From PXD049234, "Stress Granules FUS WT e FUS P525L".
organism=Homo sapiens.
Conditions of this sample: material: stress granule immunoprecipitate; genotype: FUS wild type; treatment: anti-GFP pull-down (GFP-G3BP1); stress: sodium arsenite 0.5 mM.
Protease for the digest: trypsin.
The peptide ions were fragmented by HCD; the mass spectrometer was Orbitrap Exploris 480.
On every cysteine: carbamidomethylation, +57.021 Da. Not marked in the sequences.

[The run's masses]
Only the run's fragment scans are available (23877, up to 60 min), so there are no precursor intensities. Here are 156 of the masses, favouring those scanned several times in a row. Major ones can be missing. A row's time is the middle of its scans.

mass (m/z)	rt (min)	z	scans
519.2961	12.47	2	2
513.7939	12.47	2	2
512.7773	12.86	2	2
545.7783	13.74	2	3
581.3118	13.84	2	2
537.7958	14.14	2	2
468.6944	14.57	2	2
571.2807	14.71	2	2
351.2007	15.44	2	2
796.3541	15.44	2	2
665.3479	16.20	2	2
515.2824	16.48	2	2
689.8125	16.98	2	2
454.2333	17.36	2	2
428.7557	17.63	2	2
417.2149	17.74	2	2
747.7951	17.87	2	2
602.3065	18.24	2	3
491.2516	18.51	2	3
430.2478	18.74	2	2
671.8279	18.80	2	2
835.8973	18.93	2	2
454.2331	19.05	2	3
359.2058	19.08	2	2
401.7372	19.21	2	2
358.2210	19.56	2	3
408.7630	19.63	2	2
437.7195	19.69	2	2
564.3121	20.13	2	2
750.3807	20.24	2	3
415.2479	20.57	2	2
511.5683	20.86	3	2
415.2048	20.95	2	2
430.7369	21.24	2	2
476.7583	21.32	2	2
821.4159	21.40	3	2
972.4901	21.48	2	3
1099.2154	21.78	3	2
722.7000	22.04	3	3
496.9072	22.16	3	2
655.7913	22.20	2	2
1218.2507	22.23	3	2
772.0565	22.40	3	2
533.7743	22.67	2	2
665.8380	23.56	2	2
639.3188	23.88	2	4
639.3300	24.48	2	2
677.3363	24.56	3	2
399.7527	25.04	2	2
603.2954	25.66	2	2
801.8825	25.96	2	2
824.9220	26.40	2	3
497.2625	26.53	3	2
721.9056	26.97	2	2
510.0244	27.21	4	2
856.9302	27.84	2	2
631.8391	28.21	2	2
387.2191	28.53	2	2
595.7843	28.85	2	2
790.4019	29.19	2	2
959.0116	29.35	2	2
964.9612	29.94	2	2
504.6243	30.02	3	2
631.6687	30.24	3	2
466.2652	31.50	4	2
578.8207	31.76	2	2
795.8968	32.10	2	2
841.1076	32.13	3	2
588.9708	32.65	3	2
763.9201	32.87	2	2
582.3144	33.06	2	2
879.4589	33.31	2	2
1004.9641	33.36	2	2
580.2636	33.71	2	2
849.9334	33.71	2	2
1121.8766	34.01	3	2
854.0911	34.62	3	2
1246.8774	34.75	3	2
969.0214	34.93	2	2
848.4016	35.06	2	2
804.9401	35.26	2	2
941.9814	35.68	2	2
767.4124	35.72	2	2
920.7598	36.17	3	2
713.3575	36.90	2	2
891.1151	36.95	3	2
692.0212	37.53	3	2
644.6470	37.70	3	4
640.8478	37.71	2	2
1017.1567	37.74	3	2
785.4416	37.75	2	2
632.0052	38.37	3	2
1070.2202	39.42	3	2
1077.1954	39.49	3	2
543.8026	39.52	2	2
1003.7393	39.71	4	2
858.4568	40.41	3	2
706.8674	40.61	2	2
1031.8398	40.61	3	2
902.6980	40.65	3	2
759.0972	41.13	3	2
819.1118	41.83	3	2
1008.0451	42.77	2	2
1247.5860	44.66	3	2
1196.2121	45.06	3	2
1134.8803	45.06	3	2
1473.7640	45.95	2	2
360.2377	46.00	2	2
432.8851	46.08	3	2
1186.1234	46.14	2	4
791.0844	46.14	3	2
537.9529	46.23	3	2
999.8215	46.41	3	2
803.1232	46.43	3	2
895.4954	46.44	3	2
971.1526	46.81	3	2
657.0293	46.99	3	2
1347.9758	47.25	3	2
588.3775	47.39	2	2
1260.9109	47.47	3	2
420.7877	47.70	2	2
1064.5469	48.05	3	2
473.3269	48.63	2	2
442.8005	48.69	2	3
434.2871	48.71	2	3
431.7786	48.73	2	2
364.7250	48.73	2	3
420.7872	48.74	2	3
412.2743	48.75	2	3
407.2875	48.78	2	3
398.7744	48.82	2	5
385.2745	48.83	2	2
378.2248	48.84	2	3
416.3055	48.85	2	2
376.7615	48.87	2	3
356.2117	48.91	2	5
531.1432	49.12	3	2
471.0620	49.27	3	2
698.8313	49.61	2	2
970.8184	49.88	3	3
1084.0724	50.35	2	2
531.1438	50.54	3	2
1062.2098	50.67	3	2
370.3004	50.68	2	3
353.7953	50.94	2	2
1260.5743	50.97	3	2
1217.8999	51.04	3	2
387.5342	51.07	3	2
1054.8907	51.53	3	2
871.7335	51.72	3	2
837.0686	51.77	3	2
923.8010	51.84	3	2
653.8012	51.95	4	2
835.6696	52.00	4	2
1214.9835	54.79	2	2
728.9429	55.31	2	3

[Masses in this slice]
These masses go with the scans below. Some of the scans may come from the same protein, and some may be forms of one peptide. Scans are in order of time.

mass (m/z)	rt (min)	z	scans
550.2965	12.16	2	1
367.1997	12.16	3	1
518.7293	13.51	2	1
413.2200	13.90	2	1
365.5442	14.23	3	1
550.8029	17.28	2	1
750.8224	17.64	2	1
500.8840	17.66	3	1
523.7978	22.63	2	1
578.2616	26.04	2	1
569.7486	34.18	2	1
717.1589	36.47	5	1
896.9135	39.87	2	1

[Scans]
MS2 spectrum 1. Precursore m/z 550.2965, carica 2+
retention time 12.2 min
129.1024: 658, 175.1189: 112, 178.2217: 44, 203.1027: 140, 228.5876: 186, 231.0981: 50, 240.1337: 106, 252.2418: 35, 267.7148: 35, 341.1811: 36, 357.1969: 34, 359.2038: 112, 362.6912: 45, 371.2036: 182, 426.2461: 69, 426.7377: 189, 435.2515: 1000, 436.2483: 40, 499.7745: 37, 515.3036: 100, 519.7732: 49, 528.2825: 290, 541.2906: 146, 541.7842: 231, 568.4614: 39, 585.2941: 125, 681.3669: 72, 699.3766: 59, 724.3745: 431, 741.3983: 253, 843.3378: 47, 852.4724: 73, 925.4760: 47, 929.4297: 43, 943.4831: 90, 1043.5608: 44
Peptide matches:
- TEKPERPSR [99%]
Source protein: Kinesin-like protein KIF23 (KIF23, Q02241)
Labelled peaks: y7^2+ (435.2515); b6-NH3 (724.3745); b6 (741.3983); parent-NH3^2+ (541.7842); y7-NH3^2+ (426.7377); b6^2+ (371.2036); parent-H2O^2+ (541.2906); a2 (203.1027); b5 (585.2941); y1 (175.1189); y3 (359.2038); y4 (515.3036); y7-NH3 (852.4724); y7-H2O^2+ (426.2461); b2 (231.0981); b8 (925.4760); b6-NH3^2+ (362.6912); y8^2+ (499.7745); b3-H2O (341.1811)

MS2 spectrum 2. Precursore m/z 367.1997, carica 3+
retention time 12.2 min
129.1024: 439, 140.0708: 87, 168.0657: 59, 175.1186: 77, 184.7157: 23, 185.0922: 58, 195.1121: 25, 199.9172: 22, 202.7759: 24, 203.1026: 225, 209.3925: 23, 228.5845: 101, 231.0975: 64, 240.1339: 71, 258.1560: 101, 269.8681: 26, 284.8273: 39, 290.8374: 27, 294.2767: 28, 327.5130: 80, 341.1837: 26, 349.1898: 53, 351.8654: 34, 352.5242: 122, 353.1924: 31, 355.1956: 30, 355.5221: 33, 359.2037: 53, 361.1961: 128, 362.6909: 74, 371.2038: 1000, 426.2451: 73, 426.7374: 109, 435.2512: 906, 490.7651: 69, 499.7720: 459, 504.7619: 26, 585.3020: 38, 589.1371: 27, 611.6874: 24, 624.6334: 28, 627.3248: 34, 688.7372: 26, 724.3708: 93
Same neutral mass as scan 1, in a different charge state and at about the same time. The peaks in common include scan 1's b2, y1, y3, y7^2+ and y8^2+.
Peptide matches:
- TEKPERPSR [99%]
Source protein: Kinesin-like protein KIF23 (KIF23, Q02241)
Labelled peaks: y7^2+ (435.2512); y8^2+ (499.7720); a2 (203.1026); parent-H2O^3+ (361.1961); y7-NH3^2+ (426.7374); y4^2+ (258.1560); y1 (175.1186); y7-H2O^2+ (426.2451); y8-H2O^2+ (490.7651); b2 (231.0975); PS internal (185.0922); y3 (359.2037); y5-NH3 (627.3248); EKP internal (355.1956); b3-H2O (341.1837)

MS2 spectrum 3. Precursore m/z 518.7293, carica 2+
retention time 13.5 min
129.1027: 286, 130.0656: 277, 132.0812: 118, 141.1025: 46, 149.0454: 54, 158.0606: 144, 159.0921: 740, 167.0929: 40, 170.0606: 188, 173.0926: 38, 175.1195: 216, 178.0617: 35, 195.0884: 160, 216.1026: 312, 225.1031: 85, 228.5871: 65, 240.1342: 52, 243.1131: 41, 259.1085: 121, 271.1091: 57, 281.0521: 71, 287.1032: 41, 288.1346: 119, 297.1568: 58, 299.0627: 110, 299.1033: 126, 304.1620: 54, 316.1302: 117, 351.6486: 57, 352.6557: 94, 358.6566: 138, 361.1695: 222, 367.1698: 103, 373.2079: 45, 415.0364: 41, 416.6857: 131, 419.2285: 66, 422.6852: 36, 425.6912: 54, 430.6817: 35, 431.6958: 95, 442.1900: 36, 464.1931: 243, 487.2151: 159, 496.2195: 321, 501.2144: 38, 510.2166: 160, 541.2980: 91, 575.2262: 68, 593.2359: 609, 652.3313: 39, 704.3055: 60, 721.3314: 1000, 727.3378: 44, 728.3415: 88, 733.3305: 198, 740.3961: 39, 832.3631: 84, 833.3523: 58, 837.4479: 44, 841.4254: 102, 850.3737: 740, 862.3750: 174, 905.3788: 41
Peptide matches:
- WEKECER [99%]
Source protein: Kinesin-like protein KIF23 (KIF23, Q02241)
Labelled peaks: y5 (721.3314); imm W (159.0921); y6 (850.3737); y4 (593.2359); y3 (464.1931); y5^2+ (361.1695); y1 (175.1195); parent-NH3^2+ (510.2166); y6-H2O^2+ (416.6857); a2 (288.1346); b2 (316.1302); y5-NH3^2+ (352.6557); y6-H2O (832.3631); y4-H2O (575.2262); y5-NH3 (704.3055); y6-NH3 (833.3523); y6^2+ (425.6912); y2 (304.1620)

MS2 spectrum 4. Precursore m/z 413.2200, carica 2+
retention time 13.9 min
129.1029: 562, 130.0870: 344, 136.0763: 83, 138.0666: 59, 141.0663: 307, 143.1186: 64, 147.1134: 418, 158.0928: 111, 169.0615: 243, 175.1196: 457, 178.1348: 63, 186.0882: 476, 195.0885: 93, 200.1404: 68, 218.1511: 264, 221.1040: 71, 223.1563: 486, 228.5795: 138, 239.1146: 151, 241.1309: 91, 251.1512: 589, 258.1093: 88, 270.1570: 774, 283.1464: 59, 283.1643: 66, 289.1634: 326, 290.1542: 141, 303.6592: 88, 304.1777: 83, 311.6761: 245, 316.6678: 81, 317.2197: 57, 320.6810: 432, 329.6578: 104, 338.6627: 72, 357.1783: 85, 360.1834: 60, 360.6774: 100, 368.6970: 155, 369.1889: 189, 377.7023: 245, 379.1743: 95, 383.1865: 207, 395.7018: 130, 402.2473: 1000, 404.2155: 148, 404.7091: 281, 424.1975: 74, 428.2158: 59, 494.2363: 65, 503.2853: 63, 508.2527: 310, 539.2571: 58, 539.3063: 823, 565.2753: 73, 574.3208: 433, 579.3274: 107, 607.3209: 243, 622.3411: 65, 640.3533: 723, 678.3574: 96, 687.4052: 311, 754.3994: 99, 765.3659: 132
Peptide matches:
- ANTHLNR [99%]
Source protein: Kinesin-like protein KIF23 (KIF23, Q02241)
Labelled peaks: y3 (402.2473); y4 (539.3063); y4^2+ (270.1570); y5 (640.3533); HL internal (251.1512); HL-CO internal (223.1563); b2 (186.0882); y1 (175.1196); y5^2+ (320.6810); y2 (289.1634); parent-NH3^2+ (404.7091); y6^2+ (377.7023); y5-H2O^2+ (311.6761); b2-NH3 (169.0615); y6-NH3^2+ (369.1889); y6-H2O^2+ (368.6970); TH internal (239.1146); parent-H2O^2+ (404.2155); a2 (158.0928); y6 (754.3994); b4 (424.1975); TH-H2O internal (221.1040); y5-H2O (622.3411)

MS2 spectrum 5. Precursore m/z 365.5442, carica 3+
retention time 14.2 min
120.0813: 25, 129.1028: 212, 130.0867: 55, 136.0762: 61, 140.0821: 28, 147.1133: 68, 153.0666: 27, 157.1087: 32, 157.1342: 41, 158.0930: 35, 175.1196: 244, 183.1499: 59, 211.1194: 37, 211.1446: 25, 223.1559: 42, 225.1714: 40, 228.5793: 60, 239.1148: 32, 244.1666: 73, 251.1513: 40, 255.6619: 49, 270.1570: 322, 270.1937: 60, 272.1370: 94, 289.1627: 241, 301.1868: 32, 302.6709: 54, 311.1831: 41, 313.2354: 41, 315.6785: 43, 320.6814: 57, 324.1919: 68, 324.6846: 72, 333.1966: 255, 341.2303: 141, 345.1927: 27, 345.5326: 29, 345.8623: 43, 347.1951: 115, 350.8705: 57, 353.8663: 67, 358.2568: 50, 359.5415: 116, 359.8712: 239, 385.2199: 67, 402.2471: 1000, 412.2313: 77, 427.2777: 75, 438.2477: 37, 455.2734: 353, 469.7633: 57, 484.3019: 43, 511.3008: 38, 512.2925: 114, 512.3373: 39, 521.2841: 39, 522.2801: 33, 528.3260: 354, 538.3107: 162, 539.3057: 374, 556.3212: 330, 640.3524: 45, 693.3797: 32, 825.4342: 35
Against scan 4, this peptide measures about 269.19 Da heavier. The peaks in common include scan 4's y1, y2, y3, y4, y4^2+, y5 and y5^2+. Moved by the same mass: scan 4's b2 to 455.2734 (b4 here), b4 to 693.3797 (b6 here).
Peptide matches:
- RIANTHLNR [99%]
Source protein: Kinesin-like protein KIF23 (KIF23, Q02241)
Labelled peaks: y3 (402.2471); y4 (539.3057); a5 (528.3260); b4 (455.2734); b5 (556.3212); y4^2+ (270.1570); y1 (175.1196); y2 (289.1627); parent-NH3^3+ (359.8712); b5-H2O (538.3107); b3 (341.2303); parent-H2O^3+ (359.5415); b6^2+ (347.1951); y2-NH3 (272.1370); a4 (427.2777); y3-NH3 (385.2199); b2 (270.1937); y8^2+ (469.7633); y5^2+ (320.6814); y5 (640.3524); HL-CO internal (223.1559); a3 (313.2354); HL internal (251.1513); TH-CO internal (211.1194); b4-NH3 (438.2477); y7 (825.4342); y1-NH3 (158.0930); y4-NH3 (522.2801); TH internal (239.1148); y1-H2O (157.1087); b6 (693.3797)

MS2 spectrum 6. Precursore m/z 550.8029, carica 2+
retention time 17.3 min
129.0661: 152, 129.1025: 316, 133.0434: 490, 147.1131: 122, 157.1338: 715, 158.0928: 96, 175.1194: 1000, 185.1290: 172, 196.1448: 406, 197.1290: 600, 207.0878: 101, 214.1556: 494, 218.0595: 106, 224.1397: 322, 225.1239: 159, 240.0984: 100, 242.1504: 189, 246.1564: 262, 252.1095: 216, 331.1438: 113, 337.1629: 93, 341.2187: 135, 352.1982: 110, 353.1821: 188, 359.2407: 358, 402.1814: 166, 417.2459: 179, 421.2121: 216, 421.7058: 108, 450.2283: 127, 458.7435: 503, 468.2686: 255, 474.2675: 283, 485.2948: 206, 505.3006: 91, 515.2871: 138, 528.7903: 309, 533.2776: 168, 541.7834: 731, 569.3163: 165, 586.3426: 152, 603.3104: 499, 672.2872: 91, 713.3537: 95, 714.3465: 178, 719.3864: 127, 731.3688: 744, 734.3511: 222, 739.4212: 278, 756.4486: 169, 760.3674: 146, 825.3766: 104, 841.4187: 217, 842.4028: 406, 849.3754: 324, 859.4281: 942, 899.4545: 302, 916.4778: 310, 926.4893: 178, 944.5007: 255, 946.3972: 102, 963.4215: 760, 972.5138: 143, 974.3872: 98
Peptide matches:
- AICGLTPGRR [99%]
Source protein: Kinesin-like protein KIF23 (KIF23, Q02241)
Labelled peaks: y1 (175.1194); a2 (157.1338); y8^2+ (458.7435); imm C(cam) (133.0434); y8 (916.4778); y8-NH3 (899.4545); y7-NH3 (739.4212); y4-NH3 (468.2686); y4 (485.2948); b9 (926.4893); b2 (185.1290); y7 (756.4486); b4 (402.1814); y5-NH3 (569.3163); y5 (586.3426); y9^2+ (515.2871); y8-NH3^2+ (450.2283); ICG internal (331.1438); y1-NH3 (158.0928)

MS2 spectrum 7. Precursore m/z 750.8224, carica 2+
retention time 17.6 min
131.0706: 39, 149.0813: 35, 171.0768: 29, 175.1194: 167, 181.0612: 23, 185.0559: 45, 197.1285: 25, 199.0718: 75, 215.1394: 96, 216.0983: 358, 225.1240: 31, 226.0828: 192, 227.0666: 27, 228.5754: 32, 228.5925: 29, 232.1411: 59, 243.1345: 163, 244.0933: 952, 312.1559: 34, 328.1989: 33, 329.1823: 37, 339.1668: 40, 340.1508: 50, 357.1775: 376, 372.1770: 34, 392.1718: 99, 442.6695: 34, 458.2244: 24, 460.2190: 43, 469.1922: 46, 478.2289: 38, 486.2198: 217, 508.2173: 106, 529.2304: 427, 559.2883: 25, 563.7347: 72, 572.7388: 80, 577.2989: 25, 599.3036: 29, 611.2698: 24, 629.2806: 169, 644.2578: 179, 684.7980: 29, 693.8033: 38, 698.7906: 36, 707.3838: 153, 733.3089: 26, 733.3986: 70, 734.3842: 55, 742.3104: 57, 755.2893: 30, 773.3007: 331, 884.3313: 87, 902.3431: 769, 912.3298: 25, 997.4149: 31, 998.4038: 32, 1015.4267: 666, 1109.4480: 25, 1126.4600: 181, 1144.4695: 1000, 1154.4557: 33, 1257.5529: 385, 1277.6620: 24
Peptide matches:
- NEIEIEEDHCGR [99%]
Source protein: Kinesin-like protein KIF23 (KIF23, Q02241)
Labelled peaks: y9 (1144.4695); b2 (244.0933); y7 (902.3431); y8 (1015.4267); y4 (529.2304); y10 (1257.5529); b3 (357.1775); a2 (216.0983); y6 (773.3007); b4 (486.2198); b2-H2O (226.0828); y9-H2O (1126.4600); y5 (644.2578); y10^2+ (629.2806); y1 (175.1194); EI internal (243.1345); y8^2+ (508.2173); y3 (392.1718); EI-CO internal (215.1394); y7-H2O (884.3313); y9^2+ (572.7388); y9-H2O^2+ (563.7347); y2 (232.1411); parent-NH3^2+ (742.3104); b3-NH3 (340.1508); b4-NH3 (469.1922); b3-H2O (339.1668); y11^2+ (693.8033); a3 (329.1823); EIE internal (372.1770); y7-H2O^2+ (442.6695); y8-NH3 (998.4038); y8-H2O (997.4149); EI-H2O internal (225.1240); y6-H2O (755.2893); b5 (599.3036); y11-H2O^2+ (684.7980); b2-NH3 (227.0666); a4 (458.2244)

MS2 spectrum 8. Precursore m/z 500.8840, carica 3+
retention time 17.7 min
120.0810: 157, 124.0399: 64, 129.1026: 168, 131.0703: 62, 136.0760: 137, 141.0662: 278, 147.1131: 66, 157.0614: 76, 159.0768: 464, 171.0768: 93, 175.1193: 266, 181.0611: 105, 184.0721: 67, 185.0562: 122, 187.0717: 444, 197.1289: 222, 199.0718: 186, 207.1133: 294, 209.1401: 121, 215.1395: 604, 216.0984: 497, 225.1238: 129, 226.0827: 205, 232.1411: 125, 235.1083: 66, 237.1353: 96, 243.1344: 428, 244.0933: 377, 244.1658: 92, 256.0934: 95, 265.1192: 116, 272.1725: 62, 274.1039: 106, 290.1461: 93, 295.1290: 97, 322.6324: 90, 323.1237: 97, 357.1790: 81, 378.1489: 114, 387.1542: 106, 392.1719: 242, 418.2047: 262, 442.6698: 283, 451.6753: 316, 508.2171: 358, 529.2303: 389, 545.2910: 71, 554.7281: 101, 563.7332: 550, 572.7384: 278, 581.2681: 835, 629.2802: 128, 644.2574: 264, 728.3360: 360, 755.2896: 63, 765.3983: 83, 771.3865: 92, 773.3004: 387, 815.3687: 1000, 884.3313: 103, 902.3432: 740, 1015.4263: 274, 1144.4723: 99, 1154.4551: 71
Same neutral mass as scan 7, at another charge and at about the same time. Shared peaks include scan 7's y5, y6, y7, y8, y8^2+, y9, y9^2+ and y10^2+.
Peptide matches:
- NEIEIEEDHCGR [99%]
Source protein: Kinesin-like protein KIF23 (KIF23, Q02241)
Labelled peaks: y7 (902.3432); EI-CO internal (215.1395); y9-H2O^2+ (563.7332); a2 (216.0984); EI internal (243.1344); y4 (529.2303); y6 (773.3004); b2 (244.0933); y8^2+ (508.2171); y7^2+ (451.6753); y7-H2O^2+ (442.6698); y9^2+ (572.7384); y8 (1015.4263); y1 (175.1193); y5 (644.2574); y3 (392.1719); b2-H2O (226.0827); EI-H2O internal (225.1238); y10^2+ (629.2802); y2 (232.1411); y4^2+ (265.1192); y6-H2O^2+ (378.1489); y6^2+ (387.1542); y7-H2O (884.3313); y9 (1144.4723); y5^2+ (322.6324); b3 (357.1790); y6-H2O (755.2896)
Probable second peptide in the scan: GESFYQDR (2+, m/z 501.22): b2 (187.0717); b3 (274.1039); y2 (290.1461); y3 (418.2047); y4 (581.2681); y5 (728.3360); y6 (815.3687)

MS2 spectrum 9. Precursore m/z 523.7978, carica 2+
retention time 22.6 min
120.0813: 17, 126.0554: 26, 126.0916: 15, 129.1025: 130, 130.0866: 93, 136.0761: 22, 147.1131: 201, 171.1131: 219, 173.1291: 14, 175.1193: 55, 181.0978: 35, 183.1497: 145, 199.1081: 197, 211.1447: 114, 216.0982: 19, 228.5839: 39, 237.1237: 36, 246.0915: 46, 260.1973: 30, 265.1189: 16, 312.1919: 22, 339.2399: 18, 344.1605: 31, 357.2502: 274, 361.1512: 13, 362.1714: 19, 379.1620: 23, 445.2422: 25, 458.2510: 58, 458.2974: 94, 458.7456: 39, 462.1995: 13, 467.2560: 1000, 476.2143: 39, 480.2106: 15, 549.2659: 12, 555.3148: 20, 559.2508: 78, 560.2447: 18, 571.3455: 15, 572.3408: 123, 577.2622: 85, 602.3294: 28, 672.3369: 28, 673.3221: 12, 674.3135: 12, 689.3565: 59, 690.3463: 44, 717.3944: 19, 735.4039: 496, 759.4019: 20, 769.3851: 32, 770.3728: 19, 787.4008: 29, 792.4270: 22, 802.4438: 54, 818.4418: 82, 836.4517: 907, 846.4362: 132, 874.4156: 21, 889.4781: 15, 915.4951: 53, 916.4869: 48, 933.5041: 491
Peptide matches:
- IPTYNTPLK [99%]
Source protein: Kinesin-like protein KIF23 (KIF23, Q02241)
Labelled peaks: y8^2+ (467.2560); y7 (836.4517); y6 (735.4039); y8 (933.5041); y3 (357.2502); PT-CO internal (171.1131); y1 (147.1131); PT internal (199.1081); a2 (183.1497); y1-H2O (129.1025); y5 (572.3408); b2 (211.1447); y4 (458.2974); y1-NH3 (130.0866); PTYNT internal (577.2622); y7-H2O (818.4418); y8-H2O^2+ (458.2510); y8-H2O (915.4951); y8-NH3 (916.4869); b6 (690.3463); PTYN internal (476.2143); y8-NH3^2+ (458.7456); TY-CO internal (237.1237); PT-H2O internal (181.0978); b7-H2O (769.3851); PTY-H2O internal (344.1605); y2 (260.1973); b7 (787.4008); b6-H2O (672.3369); TYN internal (379.1620); imm Y (136.0761); b3 (312.1919); a7 (759.4019); y5-NH3 (555.3148); y6-H2O (717.3944); NT internal (216.0982); PTY internal (362.1714); b7-NH3 (770.3728); y3-H2O (339.2399); TY internal (265.1189); TYNT internal (480.2106); TYN-H2O internal (361.1512); PTYNTP internal (674.3135); b6-NH3 (673.3221)

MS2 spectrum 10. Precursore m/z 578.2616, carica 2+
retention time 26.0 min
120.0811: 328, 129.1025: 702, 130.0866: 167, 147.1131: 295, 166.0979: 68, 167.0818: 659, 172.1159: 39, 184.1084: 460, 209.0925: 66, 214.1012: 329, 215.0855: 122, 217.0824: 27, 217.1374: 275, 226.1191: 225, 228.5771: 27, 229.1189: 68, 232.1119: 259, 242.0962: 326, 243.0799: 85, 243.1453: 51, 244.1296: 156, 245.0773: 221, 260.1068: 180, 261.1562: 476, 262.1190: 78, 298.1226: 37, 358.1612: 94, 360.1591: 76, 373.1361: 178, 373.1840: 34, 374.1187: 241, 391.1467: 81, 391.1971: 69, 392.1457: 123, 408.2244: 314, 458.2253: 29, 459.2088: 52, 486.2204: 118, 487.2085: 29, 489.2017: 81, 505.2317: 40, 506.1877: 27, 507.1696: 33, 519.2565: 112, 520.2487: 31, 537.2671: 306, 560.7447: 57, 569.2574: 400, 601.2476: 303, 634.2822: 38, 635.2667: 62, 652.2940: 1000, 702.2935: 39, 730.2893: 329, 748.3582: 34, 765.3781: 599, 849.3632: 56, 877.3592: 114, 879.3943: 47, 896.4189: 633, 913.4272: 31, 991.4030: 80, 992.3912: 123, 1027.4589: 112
Peptide matches:
- QMMIDEFNK [99%]
Source protein: Kinesin-like protein KIF23 (KIF23, Q02241)
Labelled peaks: y5 (652.2940); y1-H2O (129.1025); y7 (896.4189); y6 (765.3781); y2 (261.1562); parent-H2O^2+ (569.2574); b6-H2O (730.2893); imm F (120.0811); b2-H2O (242.0962); y3 (408.2244); y4 (537.2671); b5-H2O (601.2476); y1 (147.1131); a2 (232.1119); b3-NH3 (374.1187); DE internal (245.0773); b2 (260.1068); b3-H2O (373.1361); y1-NH3 (130.0866); y2-NH3 (244.1296); DEF internal (392.1457); b8-NH3 (992.3912); b4-H2O (486.2204); b7-H2O (877.3592); y4-H2O (519.2565); y8 (1027.4589); IDE internal (358.1612); b2-NH3 (243.0799); b3 (391.1467); MIDE internal (489.2017); b8-H2O (991.4030); FN internal (262.1190); MID internal (360.1591); y3-NH3 (391.1971); ID internal (229.1189); y5-NH3 (635.2667); y2-H2O (243.1453); y7-NH3 (879.3943); y8-H2O^2+ (505.2317); y5-H2O (634.2822); y6-NH3 (748.3582); b4-NH3 (487.2085); DE-CO internal (217.0824); DEFN internal (506.1877)

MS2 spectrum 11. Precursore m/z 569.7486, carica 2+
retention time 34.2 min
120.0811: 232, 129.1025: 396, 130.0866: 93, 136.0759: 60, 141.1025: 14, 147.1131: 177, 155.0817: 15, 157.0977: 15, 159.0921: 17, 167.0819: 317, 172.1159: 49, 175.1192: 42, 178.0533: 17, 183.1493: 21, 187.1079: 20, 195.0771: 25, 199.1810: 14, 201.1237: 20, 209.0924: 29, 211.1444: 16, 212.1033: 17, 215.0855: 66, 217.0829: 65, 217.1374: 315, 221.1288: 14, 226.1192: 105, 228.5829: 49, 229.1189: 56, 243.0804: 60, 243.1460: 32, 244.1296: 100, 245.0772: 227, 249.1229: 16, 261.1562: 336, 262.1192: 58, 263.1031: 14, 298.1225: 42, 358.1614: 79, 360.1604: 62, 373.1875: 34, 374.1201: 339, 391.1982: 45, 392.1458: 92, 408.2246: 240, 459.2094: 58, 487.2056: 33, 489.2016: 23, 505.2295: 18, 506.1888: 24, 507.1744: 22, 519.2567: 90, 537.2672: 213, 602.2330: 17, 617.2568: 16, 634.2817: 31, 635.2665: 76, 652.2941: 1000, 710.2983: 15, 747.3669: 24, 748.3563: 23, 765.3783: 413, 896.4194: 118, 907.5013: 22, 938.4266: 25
Compared with scan 10, the neutral mass is about 17.03 Da lighter. Shared peaks include that scan's y1, y2, y3, y4, y5, y6 and y7. Moved by the same mass: that scan's b2 to 243.0804, b3 to 374.1201.
Peptide matches:
- [Gln->pyro-Glu]-QMMIDEFNK [99%]
Source protein: Kinesin-like protein KIF23 (KIF23, Q02241)
Labelled peaks: y5 (652.2941); y6 (765.3783); y1-H2O (129.1025); b3 (374.1201); y2 (261.1562); y3 (408.2246); imm F (120.0811); DE internal (245.0772); y4 (537.2672); y1 (147.1131); y7 (896.4194); y2-NH3 (244.1296); y1-NH3 (130.0866); DEF internal (392.1458); y4-H2O (519.2567); IDE internal (358.1614); y5-NH3 (635.2665); a2 (215.0855); DE-CO internal (217.0829); MID internal (360.1604); b2 (243.0804); a4 (459.2094); FN internal (262.1192); ID internal (229.1189); y3-NH3 (391.1982); b4 (487.2056); y2-H2O (243.1460); y5-H2O (634.2817); y6-H2O (747.3669); DEFN internal (506.1888); MIDE internal (489.2016); y6-NH3 (748.3563); ID-CO internal (201.1237); y8-H2O^2+ (505.2295); b5 (602.2330)

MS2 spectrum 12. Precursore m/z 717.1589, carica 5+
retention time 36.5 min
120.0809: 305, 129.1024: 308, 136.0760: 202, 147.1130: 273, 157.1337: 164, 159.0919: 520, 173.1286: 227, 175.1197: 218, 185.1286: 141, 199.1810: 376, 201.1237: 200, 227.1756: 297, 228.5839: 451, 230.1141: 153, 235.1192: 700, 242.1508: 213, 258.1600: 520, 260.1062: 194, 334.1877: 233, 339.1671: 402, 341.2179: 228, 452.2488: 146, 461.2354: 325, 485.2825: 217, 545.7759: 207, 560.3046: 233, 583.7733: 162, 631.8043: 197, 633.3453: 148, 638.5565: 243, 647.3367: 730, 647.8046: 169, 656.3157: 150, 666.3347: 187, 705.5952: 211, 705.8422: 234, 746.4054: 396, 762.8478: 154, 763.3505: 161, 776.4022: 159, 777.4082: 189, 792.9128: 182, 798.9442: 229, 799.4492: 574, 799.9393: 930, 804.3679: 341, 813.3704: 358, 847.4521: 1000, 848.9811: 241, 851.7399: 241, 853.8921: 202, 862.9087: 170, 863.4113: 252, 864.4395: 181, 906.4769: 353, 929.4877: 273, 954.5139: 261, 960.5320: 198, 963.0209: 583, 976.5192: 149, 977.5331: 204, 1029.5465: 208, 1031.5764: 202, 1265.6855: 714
Peptide matches:
- WVDHKPASNMQTETVMQPHVPHAITVSVANEK [99%]
Source protein: Kinesin-like protein KIF23 (KIF23, Q02241)
Labelled peaks: y8 (847.4521); y15^2+ (799.9393); y6 (647.3367); y12 (1265.6855); PH internal (235.1192); a2 (258.1600); imm W (159.0919); y7 (746.4054); b14^2+ (813.3704); b14-H2O^2+ (804.3679); y4 (461.2354); y1-H2O (129.1024); y17^2+ (929.4877); y1 (147.1130); b15^2+ M+1 (863.4113); PHV internal (334.1877); y5 (560.3046); TV-CO internal (173.1286); y19^2+ (1029.5465); y10 (1031.5764); TV internal (201.1237); y9 (960.5320); MQ internal (260.1062); b5 (666.3347); b15^2+ (862.9087); b11^2+ (647.8046); AI-CO internal (157.1337); b10^2+ (583.7733); b13^2+ M+1 (763.3505); b13^2+ (762.8478); QT internal (230.1141); y12^2+ (633.3453); AI internal (185.1286)

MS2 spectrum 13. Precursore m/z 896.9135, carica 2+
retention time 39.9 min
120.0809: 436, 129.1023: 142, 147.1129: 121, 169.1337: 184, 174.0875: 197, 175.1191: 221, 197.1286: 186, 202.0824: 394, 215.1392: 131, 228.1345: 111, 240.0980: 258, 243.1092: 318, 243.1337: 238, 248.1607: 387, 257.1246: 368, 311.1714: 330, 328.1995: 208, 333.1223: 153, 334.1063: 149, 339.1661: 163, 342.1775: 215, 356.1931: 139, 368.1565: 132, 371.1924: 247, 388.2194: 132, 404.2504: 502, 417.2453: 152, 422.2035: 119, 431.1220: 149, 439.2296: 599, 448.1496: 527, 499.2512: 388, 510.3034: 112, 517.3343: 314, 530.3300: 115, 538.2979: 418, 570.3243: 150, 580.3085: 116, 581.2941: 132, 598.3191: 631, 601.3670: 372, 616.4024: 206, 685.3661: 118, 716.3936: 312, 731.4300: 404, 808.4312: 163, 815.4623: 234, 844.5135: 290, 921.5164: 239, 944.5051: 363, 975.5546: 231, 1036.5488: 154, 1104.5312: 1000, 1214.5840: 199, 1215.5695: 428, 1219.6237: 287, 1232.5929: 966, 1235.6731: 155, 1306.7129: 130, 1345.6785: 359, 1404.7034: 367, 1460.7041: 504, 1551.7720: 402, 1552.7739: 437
Peptide matches:
- NSMDIQCEVDALLER [99%]
Source protein: Kinesin-like protein KIF23 (KIF23, Q02241)
Labelled peaks: y9 (1104.5312); y10 (1232.5929); b4 (448.1496); y12 (1460.7041); y10-NH3 (1215.5695); b2 (202.0824); y5 (601.3670); y8 (944.5051); y11 (1345.6785); y6 (716.3936); y7 (815.4623); y1 (175.1191); y10-H2O (1214.5840); a2 (174.0875); b3 (333.1223); y3 (417.2453); SMD internal (334.1063); b4-NH3 (431.1220); y4 (530.3300)
Probable second peptide in the scan: GDADQASNILASFGLSAR (2+, m/z 896.94): y8 (808.4312); y9 (921.5164); y12 (1235.6731); y13 (1306.7129)

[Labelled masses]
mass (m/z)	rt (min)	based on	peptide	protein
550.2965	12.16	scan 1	TEKPERPSR	KIF23
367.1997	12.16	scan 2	TEKPERPSR	KIF23
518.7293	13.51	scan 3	WEKECER	KIF23
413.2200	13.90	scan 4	ANTHLNR	KIF23
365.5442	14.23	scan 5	RIANTHLNR	KIF23
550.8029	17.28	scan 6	AICGLTPGRR	KIF23
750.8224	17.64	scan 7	NEIEIEEDHCGR	KIF23
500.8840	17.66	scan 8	NEIEIEEDHCGR	KIF23
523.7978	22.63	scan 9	IPTYNTPLK	KIF23
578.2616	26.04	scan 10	QMMIDEFNK	KIF23
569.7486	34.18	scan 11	[Gln->pyro-Glu]-QMMIDEFNK	KIF23
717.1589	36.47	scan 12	WVDHKPASNMQTETVMQPHVPHAITVSVANEK	KIF23
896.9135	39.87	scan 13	NSMDIQCEVDALLER	KIF23

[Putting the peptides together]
- Scans 1, 2, 3, 4, 5, 6, 7, 8, 9, 10, 11, 12 and 13: 10 peptides of Kinesin-like protein KIF23 (KIF23, Q02241). These scans cover residues 159-173, 288-296, 445-454, 509-517, 625-631, 663-671, 733-741, 782-793 and 819-850 of its 960 residues.